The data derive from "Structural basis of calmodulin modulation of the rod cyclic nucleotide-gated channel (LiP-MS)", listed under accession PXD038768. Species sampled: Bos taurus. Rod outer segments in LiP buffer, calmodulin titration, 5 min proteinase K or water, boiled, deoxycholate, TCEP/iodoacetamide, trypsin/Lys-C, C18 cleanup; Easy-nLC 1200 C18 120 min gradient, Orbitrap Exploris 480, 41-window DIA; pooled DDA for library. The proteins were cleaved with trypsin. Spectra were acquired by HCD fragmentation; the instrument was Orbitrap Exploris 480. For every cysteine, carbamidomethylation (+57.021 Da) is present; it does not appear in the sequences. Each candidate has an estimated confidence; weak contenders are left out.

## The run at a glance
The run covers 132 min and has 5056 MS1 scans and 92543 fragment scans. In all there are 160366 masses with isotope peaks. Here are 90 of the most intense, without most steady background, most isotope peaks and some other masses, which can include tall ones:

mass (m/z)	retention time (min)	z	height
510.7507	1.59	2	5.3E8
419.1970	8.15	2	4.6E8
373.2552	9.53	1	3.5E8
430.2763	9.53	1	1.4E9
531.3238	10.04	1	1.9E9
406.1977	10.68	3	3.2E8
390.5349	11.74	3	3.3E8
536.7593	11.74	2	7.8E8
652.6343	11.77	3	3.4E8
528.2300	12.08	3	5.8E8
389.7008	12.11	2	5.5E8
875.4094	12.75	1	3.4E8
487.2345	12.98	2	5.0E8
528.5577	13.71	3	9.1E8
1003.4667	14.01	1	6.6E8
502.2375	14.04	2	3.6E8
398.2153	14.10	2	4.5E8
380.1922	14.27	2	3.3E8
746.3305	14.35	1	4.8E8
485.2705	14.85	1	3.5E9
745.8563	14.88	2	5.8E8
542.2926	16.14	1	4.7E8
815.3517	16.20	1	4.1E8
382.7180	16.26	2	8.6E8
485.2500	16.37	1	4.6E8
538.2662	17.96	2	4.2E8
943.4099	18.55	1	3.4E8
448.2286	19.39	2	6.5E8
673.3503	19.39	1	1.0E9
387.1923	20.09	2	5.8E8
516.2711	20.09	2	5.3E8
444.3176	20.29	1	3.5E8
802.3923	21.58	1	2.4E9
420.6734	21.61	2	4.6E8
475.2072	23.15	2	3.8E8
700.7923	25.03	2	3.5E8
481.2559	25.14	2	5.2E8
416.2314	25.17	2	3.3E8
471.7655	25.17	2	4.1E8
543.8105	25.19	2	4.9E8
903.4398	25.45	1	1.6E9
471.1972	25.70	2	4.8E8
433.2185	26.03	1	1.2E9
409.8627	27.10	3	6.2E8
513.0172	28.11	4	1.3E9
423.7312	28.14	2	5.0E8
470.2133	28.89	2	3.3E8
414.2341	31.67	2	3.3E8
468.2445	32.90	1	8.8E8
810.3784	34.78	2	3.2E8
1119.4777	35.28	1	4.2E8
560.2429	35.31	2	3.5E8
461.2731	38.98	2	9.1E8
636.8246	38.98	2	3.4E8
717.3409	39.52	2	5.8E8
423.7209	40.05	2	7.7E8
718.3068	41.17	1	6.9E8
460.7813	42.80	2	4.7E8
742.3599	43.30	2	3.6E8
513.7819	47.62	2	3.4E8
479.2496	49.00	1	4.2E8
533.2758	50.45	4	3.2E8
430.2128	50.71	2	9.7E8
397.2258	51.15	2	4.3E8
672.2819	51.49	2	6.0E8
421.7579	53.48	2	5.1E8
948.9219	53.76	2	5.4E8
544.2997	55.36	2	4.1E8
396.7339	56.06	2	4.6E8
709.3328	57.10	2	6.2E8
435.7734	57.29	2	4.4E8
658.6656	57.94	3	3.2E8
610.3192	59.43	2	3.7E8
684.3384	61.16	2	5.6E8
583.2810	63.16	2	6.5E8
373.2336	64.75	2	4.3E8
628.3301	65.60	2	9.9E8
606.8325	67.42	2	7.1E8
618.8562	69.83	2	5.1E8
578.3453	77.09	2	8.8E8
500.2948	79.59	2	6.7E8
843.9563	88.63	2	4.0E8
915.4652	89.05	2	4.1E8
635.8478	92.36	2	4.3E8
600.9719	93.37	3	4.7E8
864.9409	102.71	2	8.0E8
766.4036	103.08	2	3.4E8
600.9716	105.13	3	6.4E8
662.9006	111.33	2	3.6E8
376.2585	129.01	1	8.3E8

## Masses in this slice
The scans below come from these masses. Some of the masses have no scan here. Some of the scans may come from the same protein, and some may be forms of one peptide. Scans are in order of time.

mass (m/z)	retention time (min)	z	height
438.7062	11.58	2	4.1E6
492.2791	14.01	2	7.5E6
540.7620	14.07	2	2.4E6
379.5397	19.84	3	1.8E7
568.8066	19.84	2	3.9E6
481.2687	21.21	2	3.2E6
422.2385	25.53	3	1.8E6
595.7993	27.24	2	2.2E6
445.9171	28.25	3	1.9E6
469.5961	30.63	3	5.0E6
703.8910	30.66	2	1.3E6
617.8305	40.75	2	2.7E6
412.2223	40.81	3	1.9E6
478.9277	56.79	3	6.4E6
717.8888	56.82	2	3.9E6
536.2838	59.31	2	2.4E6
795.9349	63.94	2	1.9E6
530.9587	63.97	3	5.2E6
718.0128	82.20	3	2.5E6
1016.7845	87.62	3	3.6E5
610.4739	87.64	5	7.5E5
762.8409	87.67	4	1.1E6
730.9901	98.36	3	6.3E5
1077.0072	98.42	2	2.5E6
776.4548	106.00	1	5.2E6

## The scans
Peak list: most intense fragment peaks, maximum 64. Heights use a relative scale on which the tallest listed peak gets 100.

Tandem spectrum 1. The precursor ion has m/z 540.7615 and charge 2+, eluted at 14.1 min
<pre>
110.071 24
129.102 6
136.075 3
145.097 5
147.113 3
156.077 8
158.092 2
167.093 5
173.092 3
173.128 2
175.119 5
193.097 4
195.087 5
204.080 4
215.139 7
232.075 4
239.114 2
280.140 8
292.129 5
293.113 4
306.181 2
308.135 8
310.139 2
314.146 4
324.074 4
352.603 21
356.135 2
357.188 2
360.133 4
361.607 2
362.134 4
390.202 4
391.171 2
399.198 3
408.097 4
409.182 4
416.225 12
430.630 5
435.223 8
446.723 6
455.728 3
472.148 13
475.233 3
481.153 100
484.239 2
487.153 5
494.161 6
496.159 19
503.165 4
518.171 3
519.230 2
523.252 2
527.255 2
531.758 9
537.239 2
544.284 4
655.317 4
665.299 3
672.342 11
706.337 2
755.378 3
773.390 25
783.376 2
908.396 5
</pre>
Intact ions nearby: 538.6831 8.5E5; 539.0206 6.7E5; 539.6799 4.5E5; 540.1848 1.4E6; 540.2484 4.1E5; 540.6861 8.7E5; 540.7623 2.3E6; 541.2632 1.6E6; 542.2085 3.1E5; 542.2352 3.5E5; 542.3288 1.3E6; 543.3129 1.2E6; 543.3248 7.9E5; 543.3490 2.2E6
Rank 1: [+42.0106]-AGHTQQPSGR - confident
Annotated peaks:
110.071 immonium H
158.092 y1-NH3
175.119 y1
280.140 a3
308.135 b3
391.171 b4-H2O
399.198 y4-NH3
409.182 b4
416.225 y4
446.723 y8-H2O 2+
455.728 y8 2+
475.233 y9-H2O 2+
484.239 y9 2+
519.230 b5-H2O
527.255 y5-NH3
531.758 parent-H2O 2+
537.239 b5
544.284 y5
655.317 y6-NH3
665.299 b6
672.342 y6
755.378 y7-H2O
773.390 y7

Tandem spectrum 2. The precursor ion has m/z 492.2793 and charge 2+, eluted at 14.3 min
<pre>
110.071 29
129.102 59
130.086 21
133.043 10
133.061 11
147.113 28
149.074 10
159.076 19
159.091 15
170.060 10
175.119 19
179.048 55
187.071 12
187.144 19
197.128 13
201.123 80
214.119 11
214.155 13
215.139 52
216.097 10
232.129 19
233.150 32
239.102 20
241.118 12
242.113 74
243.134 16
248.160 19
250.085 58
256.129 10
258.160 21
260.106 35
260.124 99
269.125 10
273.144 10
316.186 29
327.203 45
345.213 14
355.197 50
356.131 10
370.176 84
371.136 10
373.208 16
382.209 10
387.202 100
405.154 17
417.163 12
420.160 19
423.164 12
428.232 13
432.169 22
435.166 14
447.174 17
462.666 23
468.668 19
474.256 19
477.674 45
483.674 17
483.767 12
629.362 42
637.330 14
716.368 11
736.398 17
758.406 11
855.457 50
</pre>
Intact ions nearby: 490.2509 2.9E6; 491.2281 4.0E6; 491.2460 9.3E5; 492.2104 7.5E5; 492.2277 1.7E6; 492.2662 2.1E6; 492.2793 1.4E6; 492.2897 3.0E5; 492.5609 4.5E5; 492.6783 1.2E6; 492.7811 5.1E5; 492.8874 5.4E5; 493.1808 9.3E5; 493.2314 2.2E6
Rank 1: KPEPNAVTK - confident
Annotated peaks:
129.102 y1-H2O
130.086 y1-NH3
147.113 y1
201.123 y4-NH3 2+
248.160 y2
327.203 a3
355.197 b3
382.209 int. PNAV
428.232 y8 2+
483.767 parent-NH3 2+
629.362 y6
637.330 b6
736.398 b7
758.406 y7
855.457 y8

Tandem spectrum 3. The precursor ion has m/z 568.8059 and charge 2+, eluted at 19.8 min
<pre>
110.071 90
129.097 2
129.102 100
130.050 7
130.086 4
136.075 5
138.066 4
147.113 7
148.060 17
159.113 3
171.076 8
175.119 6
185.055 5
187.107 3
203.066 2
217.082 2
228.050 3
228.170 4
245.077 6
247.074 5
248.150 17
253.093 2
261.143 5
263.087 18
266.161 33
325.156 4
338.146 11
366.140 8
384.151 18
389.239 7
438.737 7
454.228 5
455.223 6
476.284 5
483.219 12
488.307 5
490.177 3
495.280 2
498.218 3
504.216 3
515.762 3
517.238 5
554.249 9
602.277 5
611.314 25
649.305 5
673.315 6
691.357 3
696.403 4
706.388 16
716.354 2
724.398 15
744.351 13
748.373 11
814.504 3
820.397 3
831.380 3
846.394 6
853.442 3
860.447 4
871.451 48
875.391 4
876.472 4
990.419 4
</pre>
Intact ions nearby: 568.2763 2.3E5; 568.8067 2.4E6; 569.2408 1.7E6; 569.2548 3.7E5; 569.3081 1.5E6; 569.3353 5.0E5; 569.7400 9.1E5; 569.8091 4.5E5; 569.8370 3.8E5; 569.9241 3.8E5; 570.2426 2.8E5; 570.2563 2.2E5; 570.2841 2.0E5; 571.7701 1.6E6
Rank 1: HKPGGGDVKIE - confident
Annotated peaks:
110.071 immonium H
130.050 y1-H2O
148.060 y1
228.170 int. VK
248.150 b2-H2O
261.143 y2
266.161 b2
325.156 b7 2+
384.151 int. PGGGD
389.239 y3
438.737 b9 2+
483.219 int. PGGGDV
488.307 y4
495.280 b10 2+
649.305 b7
748.373 b8
853.442 y9-H2O
871.451 y9
876.472 b9

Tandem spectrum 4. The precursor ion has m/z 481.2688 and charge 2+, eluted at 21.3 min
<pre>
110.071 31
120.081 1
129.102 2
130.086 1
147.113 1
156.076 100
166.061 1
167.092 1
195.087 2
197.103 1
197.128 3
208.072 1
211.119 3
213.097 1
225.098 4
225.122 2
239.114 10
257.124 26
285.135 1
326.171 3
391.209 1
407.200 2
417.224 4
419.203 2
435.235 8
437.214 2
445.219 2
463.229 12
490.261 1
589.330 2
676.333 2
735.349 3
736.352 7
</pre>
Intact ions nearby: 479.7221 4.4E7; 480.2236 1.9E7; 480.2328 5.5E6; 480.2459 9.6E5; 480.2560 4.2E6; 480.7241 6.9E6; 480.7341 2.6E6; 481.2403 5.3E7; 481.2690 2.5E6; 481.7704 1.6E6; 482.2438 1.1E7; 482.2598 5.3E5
Rank 1: ASTLVTNQK - fairly confident
Annotated peaks:
129.102 y1-H2O
130.086 y1-NH3
147.113 y1
490.261 y4
589.330 y5

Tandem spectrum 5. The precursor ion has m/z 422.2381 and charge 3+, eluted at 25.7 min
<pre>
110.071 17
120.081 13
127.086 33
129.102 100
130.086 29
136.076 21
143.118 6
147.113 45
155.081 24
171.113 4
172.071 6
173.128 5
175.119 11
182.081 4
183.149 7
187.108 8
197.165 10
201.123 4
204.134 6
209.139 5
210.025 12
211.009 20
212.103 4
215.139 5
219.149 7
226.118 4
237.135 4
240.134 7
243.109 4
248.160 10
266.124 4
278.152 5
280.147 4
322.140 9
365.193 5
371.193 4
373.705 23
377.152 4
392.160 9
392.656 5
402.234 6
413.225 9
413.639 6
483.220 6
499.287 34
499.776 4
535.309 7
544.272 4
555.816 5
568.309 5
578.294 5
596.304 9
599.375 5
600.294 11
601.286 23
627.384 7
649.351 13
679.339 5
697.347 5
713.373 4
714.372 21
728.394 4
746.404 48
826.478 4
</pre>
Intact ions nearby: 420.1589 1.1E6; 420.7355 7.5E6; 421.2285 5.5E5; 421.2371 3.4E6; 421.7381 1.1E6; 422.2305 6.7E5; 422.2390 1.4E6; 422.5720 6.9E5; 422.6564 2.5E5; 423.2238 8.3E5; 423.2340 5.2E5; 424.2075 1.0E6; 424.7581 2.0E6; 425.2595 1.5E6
Rank 1: GPIGNAQKPPTGK - confident
Annotated peaks:
127.086 a2
129.102 y1-H2O
130.086 y1-NH3
147.113 y1
155.081 b2
187.108 y2-NH3
204.134 y2
243.109 int. GNA
402.234 y4
499.287 y5
555.816 y11 2+
627.384 y6
826.478 y8

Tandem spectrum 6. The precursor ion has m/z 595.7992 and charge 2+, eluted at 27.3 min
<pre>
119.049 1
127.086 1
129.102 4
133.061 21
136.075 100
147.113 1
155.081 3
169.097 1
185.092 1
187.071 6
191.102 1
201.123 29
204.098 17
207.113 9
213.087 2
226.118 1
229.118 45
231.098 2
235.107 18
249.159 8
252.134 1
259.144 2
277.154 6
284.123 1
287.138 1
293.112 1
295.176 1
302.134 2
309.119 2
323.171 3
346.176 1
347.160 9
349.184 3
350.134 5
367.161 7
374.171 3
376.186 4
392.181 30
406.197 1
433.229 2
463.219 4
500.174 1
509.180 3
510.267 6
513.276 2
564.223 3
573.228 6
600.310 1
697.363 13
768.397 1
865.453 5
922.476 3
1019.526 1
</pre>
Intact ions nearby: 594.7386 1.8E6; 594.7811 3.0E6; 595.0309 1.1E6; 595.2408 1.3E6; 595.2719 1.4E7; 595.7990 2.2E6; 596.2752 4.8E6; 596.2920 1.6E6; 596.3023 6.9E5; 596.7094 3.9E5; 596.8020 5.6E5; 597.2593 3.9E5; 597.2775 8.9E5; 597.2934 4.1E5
Rank 1: GNPGPAPSPSPGR - fairly confident
Annotated peaks:
309.119 b4-NH3
349.184 y7 2+
376.186 y8-NH3 2+
433.229 y9 2+
510.267 y11 2+
513.276 y5
600.310 y6
697.363 y7
768.397 y8
865.453 y9
922.476 y10
1019.526 y11

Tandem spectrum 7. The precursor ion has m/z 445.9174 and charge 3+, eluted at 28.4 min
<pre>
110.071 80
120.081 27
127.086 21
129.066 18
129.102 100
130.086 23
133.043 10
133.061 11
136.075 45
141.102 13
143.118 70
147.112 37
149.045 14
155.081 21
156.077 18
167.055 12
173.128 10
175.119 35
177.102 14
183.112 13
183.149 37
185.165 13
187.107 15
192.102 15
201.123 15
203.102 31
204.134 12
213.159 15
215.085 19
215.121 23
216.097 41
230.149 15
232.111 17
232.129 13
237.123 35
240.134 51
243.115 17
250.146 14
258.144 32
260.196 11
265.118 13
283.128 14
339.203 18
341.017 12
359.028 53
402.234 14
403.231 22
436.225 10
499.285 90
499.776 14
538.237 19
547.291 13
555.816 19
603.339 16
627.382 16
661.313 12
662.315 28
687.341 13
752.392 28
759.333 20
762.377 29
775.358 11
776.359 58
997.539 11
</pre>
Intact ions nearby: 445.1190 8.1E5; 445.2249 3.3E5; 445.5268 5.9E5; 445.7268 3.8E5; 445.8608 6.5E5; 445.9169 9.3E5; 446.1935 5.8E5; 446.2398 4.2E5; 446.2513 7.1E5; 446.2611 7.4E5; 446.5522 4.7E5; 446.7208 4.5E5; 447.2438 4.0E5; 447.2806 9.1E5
Compared with scan 5, the neutral mass is about 71.04 Da heavier. Recurring here: that scan's y1, y2, y4, y5, y6 and y11 2+.
Rank 1: AGPIGNAQKPPTGK - confident
Annotated peaks:
129.066 b2
129.102 y1-H2O
130.086 y1-NH3
147.112 y1
187.107 y2-NH3
204.134 y2
250.146 y5 2+
339.203 b4
402.234 y4
403.231 y12 3+
499.285 y5
555.816 y11 2+
627.382 y6
997.539 y10

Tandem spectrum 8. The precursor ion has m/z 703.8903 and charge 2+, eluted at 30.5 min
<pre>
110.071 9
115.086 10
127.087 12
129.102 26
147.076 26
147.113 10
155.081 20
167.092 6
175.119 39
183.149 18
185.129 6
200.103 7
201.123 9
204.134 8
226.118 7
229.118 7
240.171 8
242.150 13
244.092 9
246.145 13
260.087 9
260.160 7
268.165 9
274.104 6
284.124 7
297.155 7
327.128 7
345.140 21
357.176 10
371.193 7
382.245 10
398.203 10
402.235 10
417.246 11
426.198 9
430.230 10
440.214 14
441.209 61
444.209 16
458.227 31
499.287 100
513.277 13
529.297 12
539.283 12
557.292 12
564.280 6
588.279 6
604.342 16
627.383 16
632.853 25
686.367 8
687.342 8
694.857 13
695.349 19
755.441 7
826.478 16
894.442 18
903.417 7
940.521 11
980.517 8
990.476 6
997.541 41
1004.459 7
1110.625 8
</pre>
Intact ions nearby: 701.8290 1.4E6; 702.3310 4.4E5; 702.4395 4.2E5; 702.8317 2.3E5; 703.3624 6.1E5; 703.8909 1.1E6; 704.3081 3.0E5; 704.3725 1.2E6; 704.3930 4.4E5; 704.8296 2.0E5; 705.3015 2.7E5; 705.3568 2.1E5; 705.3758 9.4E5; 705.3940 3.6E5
Against scan 7, this peptide measures about 71.04 Da heavier. The peaks in common include that scan's y1, y2, y4, y5, y6 and y10. Moved by the same mass: that scan's b2 to 200.103 (b3 here).
Rank 1: AAGPIGNAQKPPTGK - confident
Annotated peaks:
115.086 a2
129.102 y1-H2O
147.113 y1
200.103 b3
204.134 y2
226.118 int. AGP
268.165 int. GPI
297.155 b4
402.235 y4
499.287 y5
564.280 b7-NH3
604.342 y12 2+
627.383 y6
632.853 y13 2+
755.441 y7
826.478 y8
940.521 y9
980.517 y10-NH3
997.541 y10
1110.625 y11

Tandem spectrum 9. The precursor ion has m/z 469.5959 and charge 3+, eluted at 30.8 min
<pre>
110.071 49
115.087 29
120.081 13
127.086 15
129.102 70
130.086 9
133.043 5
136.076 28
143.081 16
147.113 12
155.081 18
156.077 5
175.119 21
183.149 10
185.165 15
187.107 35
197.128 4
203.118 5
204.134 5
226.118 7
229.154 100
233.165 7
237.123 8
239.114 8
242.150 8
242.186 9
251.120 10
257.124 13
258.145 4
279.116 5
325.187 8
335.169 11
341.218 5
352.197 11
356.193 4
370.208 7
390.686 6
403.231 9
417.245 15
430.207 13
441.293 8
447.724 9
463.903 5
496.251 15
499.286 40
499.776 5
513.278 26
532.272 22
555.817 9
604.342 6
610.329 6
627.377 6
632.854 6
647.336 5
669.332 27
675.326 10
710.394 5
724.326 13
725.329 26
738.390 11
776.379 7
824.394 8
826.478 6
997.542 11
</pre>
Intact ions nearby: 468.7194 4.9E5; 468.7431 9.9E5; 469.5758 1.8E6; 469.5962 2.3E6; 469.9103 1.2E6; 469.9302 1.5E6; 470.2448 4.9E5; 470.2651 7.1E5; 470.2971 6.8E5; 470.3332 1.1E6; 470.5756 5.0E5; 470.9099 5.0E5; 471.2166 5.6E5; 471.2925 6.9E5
Same neutral mass as scan 8, at another charge and at about the same time. Shared peaks include that scan's y1, y2, y5, y6, y8, y10, y12 2+ and y13 2+.
Rank 1: AAGPIGNAQKPPTGK - confident
Annotated peaks:
115.087 a2
129.102 y1-H2O
130.086 y1-NH3
143.081 b2
147.113 y1
187.107 y2-NH3
204.134 y2
226.118 int. AGP
325.187 int. GPIG
356.193 int. IGNA
403.231 y12 3+
499.286 y5
555.817 y11 2+
604.342 y12 2+
627.377 y6
632.854 y13 2+
826.478 y8
997.542 y10

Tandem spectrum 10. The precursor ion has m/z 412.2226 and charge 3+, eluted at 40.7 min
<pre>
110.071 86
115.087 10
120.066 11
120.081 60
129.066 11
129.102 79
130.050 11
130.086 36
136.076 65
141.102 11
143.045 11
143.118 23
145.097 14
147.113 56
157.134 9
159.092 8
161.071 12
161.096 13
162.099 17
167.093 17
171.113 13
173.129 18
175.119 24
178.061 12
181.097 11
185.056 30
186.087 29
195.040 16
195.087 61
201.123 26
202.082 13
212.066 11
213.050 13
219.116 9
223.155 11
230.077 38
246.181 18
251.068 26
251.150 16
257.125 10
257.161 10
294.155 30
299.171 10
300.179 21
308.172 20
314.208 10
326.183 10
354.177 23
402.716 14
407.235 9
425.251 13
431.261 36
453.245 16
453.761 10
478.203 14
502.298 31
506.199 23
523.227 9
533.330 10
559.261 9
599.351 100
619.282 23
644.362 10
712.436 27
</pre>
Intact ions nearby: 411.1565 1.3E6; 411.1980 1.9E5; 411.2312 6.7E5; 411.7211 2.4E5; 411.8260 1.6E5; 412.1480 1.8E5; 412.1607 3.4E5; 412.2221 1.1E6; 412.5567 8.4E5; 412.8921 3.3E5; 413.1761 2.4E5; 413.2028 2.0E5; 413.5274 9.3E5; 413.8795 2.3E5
Rank 1: DNVGHLPAGGAVK - confident
Annotated peaks:
110.071 immonium H
129.102 y1-H2O
130.086 y1-NH3
147.113 y1
186.087 int. AGG
202.082 a2
212.066 b2-H2O
213.050 b2-NH3
230.077 b2
246.181 y2
257.125 int. AGGA
294.155 int. VGH
300.179 y7 2+
308.172 int. GHL
354.177 int. PAGGA
425.251 y9 2+
431.261 y5
453.245 int. PAGGAV
453.761 y10 2+
502.298 y6
506.199 b5-NH3
523.227 b5
599.351 y7
619.282 b6-NH3
712.436 y8

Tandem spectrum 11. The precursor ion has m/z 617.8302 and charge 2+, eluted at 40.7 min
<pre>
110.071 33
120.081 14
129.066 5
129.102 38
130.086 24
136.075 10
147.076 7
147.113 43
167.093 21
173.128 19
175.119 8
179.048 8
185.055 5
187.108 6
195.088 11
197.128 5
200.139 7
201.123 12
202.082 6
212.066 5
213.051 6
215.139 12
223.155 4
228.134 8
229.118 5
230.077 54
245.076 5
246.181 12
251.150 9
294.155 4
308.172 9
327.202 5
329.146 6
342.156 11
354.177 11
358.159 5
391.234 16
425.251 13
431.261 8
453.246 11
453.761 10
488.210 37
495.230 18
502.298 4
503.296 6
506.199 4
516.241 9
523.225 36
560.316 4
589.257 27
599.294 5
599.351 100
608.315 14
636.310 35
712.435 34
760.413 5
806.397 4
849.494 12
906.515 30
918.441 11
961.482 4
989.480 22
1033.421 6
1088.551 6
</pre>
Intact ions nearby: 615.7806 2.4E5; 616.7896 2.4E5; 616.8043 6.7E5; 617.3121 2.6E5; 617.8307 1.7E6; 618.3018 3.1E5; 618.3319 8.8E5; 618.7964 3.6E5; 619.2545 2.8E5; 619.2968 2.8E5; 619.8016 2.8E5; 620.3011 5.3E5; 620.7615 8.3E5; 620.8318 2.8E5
Same neutral mass as scan 10, in a different charge state and at about the same time. The peaks in common include that scan's y1, y2, y5, y6, y7, y8, y9 2+ and y10 2+.
Rank 1: DNVGHLPAGGAVK - confident
Annotated peaks:
110.071 immonium H
129.066 int. AG
129.102 y1-H2O
130.086 y1-NH3
147.113 y1
167.093 int. GH-CO
195.088 int. GH
202.082 a2
212.066 b2-H2O
213.051 b2-NH3
223.155 int. HL-CO
228.134 int. GAV
230.077 b2
246.181 y2
251.150 int. HL
294.155 int. VGH
308.172 int. GHL
329.146 b3
354.177 int. PAGGA
425.251 y9 2+
431.261 y5
453.246 int. PAGGAV
453.761 y10 2+
495.230 a5
502.298 y6
503.296 y11 2+
506.199 b5-NH3
523.225 b5
560.316 y12 2+
599.351 y7
608.315 a6
636.310 b6
712.435 y8
849.494 y9
906.515 y10
918.441 b10
961.482 a11
989.480 b11
1088.551 b12

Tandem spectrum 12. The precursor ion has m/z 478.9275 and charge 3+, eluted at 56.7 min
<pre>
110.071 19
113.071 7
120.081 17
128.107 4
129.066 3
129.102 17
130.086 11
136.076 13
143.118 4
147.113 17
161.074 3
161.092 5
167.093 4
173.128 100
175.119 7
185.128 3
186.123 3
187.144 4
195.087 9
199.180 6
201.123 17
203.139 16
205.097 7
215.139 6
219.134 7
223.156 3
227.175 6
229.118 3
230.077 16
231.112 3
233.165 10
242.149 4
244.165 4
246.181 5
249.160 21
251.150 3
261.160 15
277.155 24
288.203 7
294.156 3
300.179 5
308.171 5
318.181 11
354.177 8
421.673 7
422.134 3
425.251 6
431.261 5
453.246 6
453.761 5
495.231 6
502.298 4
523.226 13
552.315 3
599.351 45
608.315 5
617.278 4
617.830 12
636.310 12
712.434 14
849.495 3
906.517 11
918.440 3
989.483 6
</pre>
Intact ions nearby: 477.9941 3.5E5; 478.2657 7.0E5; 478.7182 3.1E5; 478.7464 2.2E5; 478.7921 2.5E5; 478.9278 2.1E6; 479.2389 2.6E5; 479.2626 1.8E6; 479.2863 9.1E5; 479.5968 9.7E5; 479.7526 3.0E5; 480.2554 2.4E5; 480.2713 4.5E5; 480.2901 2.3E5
Against scan 10, this peptide measures about 200.11 Da heavier. The peaks in common include scan 10's y2, y5, y6, y7, y7 2+, y8, y9 2+ and y10 2+.
Rank 1: SLDNVGHLPAGGAVK - confident
Annotated peaks:
110.071 immonium H
129.066 int. AG
129.102 y1-H2O
130.086 y1-NH3
147.113 y1
167.093 int. GH-CO
173.128 a2
195.087 int. GH
201.123 b2
223.156 int. HL-CO
229.118 int. LD
230.077 int. DN
246.181 y2
251.150 int. HL
294.156 int. VGH
300.179 y7 2+
308.171 int. GHL
354.177 int. PAGGA
425.251 y9 2+
431.261 y5
453.246 int. PAGGAV
453.761 y10 2+
502.298 y6
599.351 y7
617.830 y13 2+
712.434 y8
849.495 y9
906.517 y10

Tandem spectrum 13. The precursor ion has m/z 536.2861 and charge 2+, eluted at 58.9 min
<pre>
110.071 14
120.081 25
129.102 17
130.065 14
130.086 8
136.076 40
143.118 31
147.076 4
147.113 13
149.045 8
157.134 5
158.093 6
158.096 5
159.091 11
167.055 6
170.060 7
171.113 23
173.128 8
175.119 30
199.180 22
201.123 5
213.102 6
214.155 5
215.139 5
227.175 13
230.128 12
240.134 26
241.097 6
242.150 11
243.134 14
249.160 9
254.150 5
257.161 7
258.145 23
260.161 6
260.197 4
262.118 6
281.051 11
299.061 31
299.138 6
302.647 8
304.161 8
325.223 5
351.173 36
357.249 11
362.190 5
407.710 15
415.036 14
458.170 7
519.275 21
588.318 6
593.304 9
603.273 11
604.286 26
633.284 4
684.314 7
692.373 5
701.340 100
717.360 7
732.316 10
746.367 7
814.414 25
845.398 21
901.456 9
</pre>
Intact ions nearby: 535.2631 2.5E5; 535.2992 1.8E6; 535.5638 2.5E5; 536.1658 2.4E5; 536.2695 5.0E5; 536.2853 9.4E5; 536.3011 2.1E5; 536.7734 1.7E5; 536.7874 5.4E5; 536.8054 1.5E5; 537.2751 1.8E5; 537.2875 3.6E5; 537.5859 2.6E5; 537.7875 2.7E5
Rank 1: unassigned

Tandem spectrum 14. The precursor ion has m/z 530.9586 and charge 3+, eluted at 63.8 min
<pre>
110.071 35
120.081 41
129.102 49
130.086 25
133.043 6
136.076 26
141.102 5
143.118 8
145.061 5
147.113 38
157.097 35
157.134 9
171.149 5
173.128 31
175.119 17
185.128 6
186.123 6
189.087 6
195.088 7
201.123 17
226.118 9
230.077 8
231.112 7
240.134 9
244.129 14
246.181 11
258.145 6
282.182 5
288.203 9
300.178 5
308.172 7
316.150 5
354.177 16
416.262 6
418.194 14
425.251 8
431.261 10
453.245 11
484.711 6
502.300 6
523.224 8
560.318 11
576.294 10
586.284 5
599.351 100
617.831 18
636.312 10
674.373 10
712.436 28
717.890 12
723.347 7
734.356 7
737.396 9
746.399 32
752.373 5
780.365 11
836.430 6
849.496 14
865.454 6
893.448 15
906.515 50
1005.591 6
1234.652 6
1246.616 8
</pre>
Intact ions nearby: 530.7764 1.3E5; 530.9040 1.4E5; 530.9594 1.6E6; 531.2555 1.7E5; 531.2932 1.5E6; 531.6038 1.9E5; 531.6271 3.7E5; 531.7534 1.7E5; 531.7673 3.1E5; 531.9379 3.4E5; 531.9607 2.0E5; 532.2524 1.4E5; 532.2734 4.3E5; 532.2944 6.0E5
Relative to scan 12, this peptide measures about 156.09 Da heavier. Recurring here: that scan's y6, y7, y7 2+, y8, y9, y9 2+, y10 and y13 2+.
Rank 1: VGSLDNVGHLPAGGAVK - confident
Annotated peaks:
110.071 immonium H
129.102 a2
130.086 y1-NH3
145.061 int. GS
147.113 y1
157.097 b2
173.128 int. SL-CO
195.088 int. GH
201.123 int. SL
226.118 b3-H2O
230.077 int. DN
240.134 int. GSL-H2O
244.129 b3
246.181 y2
258.145 int. GSL
282.182 int. LPA
300.178 y7 2+
308.172 int. GHL
316.150 int. SLD
354.177 int. PAGGA
425.251 y9 2+
431.261 y5
453.245 int. PAGGAV
502.300 y6
560.318 y12 2+
586.284 b6
599.351 y7
617.831 y13 2+
674.373 y14 2+
712.436 y8
717.890 y15 2+
737.396 y16-H2O 2+
746.399 y16 2+
849.496 y9
906.515 y10
1005.591 y11
1234.652 y13

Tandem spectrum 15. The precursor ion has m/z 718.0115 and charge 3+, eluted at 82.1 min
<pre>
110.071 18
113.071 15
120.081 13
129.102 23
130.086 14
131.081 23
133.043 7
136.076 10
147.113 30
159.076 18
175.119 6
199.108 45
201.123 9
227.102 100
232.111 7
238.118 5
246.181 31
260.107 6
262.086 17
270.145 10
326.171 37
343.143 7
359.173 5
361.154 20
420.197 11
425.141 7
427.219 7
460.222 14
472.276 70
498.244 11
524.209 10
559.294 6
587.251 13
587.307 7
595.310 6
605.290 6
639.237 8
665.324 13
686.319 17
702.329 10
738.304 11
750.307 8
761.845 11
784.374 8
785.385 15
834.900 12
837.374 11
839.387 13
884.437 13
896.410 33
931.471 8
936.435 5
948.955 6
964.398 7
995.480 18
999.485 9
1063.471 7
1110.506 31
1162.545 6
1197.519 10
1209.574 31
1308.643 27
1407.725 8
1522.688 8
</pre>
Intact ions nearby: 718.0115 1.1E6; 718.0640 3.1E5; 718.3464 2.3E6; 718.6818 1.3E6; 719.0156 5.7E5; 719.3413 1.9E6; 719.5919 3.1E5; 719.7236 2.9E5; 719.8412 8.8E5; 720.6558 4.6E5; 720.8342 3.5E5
Rank 1: GTPEVTCVVVDVGHDDPEVK - confident
Annotated peaks:
110.071 immonium H
129.102 y1-H2O
130.086 y1-NH3
131.081 a2
133.043 immonium C(cam)
147.113 y1
159.076 b2
199.108 int. TP
201.123 int. VT
227.102 int. PE
232.111 int. CV-CO
238.118 b3-H2O
246.181 y2
260.107 int. CV
262.086 int. TC
326.171 int. PEV
343.143 int. VTC-H2O
359.173 int. CVV
361.154 int. VTC
420.197 y7 2+
425.141 int. GHDD
427.219 int. TPEV
460.222 int. VTCV
472.276 y4
498.244 y9 2+
587.251 int. PEVTC
587.307 y5
605.290 y11 2+
665.324 y18 3+
686.319 int. PEVTCV
702.329 y6
784.374 y14 2+
834.900 y15 2+
839.387 y7
884.437 y16 2+
896.410 y8
948.955 y17 2+
995.480 y9
1110.506 y10
1209.574 y11
1308.643 y12

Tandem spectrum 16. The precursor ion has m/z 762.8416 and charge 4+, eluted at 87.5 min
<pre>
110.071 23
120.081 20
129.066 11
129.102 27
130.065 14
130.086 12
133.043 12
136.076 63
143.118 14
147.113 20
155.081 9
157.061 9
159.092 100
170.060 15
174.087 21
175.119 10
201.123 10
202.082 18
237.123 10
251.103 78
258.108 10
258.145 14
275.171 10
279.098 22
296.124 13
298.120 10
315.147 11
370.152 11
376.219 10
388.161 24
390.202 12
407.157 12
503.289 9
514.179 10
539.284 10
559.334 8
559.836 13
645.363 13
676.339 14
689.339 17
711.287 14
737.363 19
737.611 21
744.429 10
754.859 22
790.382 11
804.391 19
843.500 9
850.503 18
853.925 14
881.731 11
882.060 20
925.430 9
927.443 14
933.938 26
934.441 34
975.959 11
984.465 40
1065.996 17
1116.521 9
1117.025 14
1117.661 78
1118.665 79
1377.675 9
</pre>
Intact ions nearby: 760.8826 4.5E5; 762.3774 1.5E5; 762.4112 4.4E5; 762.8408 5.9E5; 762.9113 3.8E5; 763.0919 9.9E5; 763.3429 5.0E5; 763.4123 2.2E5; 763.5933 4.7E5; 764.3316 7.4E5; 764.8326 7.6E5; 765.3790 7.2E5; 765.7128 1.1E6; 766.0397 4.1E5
Rank 1: NSWQEGDTYTCVVMHEALHNHYTQK - confident
Annotated peaks:
110.071 immonium H
129.102 y1-H2O
130.086 y1-NH3
133.043 immonium C(cam)
136.076 immonium Y
147.113 y1
159.092 immonium W
174.087 a2
202.082 b2
258.108 int. QE
258.145 y2-NH3
275.171 y2
315.147 int. WQ
370.152 b3-H2O
376.219 y3
388.161 b3
539.284 y4
676.339 y5
689.339 y11 2+
754.859 y12 2+
790.382 y6
804.391 y13 2+
853.925 y14 2+
925.430 y15-NH3 2+
927.443 y7
933.938 y15 2+
934.441 y15 2+ isotope
975.959 y16-NH3 2+
984.465 y16 2+
1065.996 y17 2+
1116.521 y18 2+
1117.025 y18 2+ isotope
1377.675 y11

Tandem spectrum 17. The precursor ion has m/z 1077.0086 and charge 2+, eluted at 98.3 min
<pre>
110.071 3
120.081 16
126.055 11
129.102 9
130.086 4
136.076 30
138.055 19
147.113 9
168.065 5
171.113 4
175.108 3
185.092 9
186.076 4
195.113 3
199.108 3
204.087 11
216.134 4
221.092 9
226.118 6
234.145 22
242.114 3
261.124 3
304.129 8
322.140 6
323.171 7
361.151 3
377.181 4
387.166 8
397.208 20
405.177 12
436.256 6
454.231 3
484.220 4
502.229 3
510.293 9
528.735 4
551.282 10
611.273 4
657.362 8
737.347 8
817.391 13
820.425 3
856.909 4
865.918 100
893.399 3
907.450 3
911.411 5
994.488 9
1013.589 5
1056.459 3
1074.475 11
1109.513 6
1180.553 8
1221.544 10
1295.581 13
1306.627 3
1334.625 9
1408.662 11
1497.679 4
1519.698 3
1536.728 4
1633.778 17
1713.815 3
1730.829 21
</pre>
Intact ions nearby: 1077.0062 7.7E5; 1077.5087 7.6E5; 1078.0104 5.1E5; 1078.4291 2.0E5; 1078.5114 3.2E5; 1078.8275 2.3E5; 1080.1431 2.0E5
Rank 1: YGTTPPQLDADSSYFLYSK - confident
Annotated peaks:
120.081 immonium F
129.102 y1-H2O
130.086 y1-NH3
136.076 immonium Y
147.113 y1
171.113 int. TP-CO
195.113 int. PP
199.108 int. TP
216.134 y2-H2O
221.092 b2
226.118 int. PQ
234.145 y2
304.129 b3-H2O
322.140 b3
323.171 int. PPQ
397.208 y3
405.177 b4-H2O
436.256 int. PPQL
454.231 int. PQLD
502.229 b5-H2O
510.293 y4
551.282 int. PPQLD
657.362 y5
817.391 y14 2+
820.425 y6
856.909 y15-H2O 2+
865.918 y15 2+
907.450 y7
994.488 y8
1109.513 y9
1180.553 y10
1295.581 y11
1408.662 y12
1519.698 y13-NH3
1536.728 y13
1633.778 y14
1713.815 y15-NH3
1730.829 y15

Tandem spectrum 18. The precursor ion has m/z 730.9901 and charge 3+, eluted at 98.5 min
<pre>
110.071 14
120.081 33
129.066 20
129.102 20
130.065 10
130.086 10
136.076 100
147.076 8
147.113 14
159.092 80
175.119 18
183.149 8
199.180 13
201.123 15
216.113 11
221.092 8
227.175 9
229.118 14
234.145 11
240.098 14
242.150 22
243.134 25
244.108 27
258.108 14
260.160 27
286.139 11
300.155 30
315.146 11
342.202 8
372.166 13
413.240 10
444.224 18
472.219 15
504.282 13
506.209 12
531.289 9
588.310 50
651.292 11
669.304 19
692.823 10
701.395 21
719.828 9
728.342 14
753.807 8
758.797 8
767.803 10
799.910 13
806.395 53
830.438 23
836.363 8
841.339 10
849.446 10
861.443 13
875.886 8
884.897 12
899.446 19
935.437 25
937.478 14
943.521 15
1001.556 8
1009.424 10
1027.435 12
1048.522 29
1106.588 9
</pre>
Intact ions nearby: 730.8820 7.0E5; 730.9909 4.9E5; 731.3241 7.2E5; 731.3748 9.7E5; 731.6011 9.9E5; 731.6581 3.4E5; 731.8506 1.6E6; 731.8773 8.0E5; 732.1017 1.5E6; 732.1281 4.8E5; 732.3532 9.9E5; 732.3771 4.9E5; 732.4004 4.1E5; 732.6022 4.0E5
Rank 1: YGTTPPQLDADSSYFLYSK with a potassium ion in place of a proton (+37.956 Da); the site is not settled - tentative
Annotated peaks:
120.081 immonium F
129.102 y1-H2O
130.086 y1-NH3
136.076 immonium Y
147.113 y1
221.092 b2
234.145 y2
300.155 int. TTP
836.363 y14 2+
875.886 y15-H2O 2+
884.897 y15 2+

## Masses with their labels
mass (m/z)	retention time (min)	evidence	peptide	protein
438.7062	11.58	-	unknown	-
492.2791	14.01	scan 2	KPEPNAVTK	MAP4
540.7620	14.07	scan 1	[+42.0106]-AGHTQQPSGR	SLC7A10
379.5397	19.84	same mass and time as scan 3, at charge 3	HKPGGGDVKIE	MAP4
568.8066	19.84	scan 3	HKPGGGDVKIE	MAP4
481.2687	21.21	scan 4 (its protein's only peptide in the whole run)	ASTLVTNQK	MT-ND5 (rests on one peptide)
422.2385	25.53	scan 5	GPIGNAQKPPTGK	MAP4
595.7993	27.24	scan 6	GNPGPAPSPSPGR	SLC7A10
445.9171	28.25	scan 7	AGPIGNAQKPPTGK	MAP4
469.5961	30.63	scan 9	AAGPIGNAQKPPTGK	MAP4
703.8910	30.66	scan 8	AAGPIGNAQKPPTGK	MAP4
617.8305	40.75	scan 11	DNVGHLPAGGAVK	MAP4
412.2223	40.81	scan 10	DNVGHLPAGGAVK	MAP4
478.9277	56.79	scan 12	SLDNVGHLPAGGAVK	MAP4
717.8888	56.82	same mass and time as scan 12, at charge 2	SLDNVGHLPAGGAVK	MAP4
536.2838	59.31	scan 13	unknown	-
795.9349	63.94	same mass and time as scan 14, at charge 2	VGSLDNVGHLPAGGAVK	MAP4
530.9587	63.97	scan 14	VGSLDNVGHLPAGGAVK	MAP4
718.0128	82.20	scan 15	GTPEVTCVVVDVGHDDPEVK	Ig-like domain-containing protein (A0A3Q1M3L6)
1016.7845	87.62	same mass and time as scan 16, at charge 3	NSWQEGDTYTCVVMHEALHNHYTQK	Ig-like domain-containing protein (A0A3Q1M3L6)
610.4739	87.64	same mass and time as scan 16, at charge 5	NSWQEGDTYTCVVMHEALHNHYTQK	Ig-like domain-containing protein (A0A3Q1M3L6)
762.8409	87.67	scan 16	NSWQEGDTYTCVVMHEALHNHYTQK	Ig-like domain-containing protein (A0A3Q1M3L6)
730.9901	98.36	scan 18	YGTTPPQLDADSSYFLYSK plus a potassium ion in place of a proton (+37.956 Da), site not determined (only a guess)	Ig-like domain-containing protein (A0A3Q1M3L6), if the peptide is right
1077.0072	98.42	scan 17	YGTTPPQLDADSSYFLYSK	Ig-like domain-containing protein (A0A3Q1M3L6)
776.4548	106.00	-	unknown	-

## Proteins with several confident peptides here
- Scans 1 and 6: 2 peptides of Solute carrier family 7 member 10 (SLC7A10, A0AAA9SXV0). These scans cover residues 2-24 of its 570 residues.
- Scans 2, 3, 5, 7, 8, 9, 10, 11, 12 and 14: 8 peptides of Microtubule-associated protein 4 (MAP4, P36225). These scans cover residues 914-937, 962-972 and 986-1002 of its 1072 residues.
- Scans 15, 16 and 17: 3 peptides of Ig-like domain-containing protein (A0A3Q1M3L6). These scans cover residues 161-180, 299-317 and 323-347 of its 425 residues. Scan 18 may belong here too.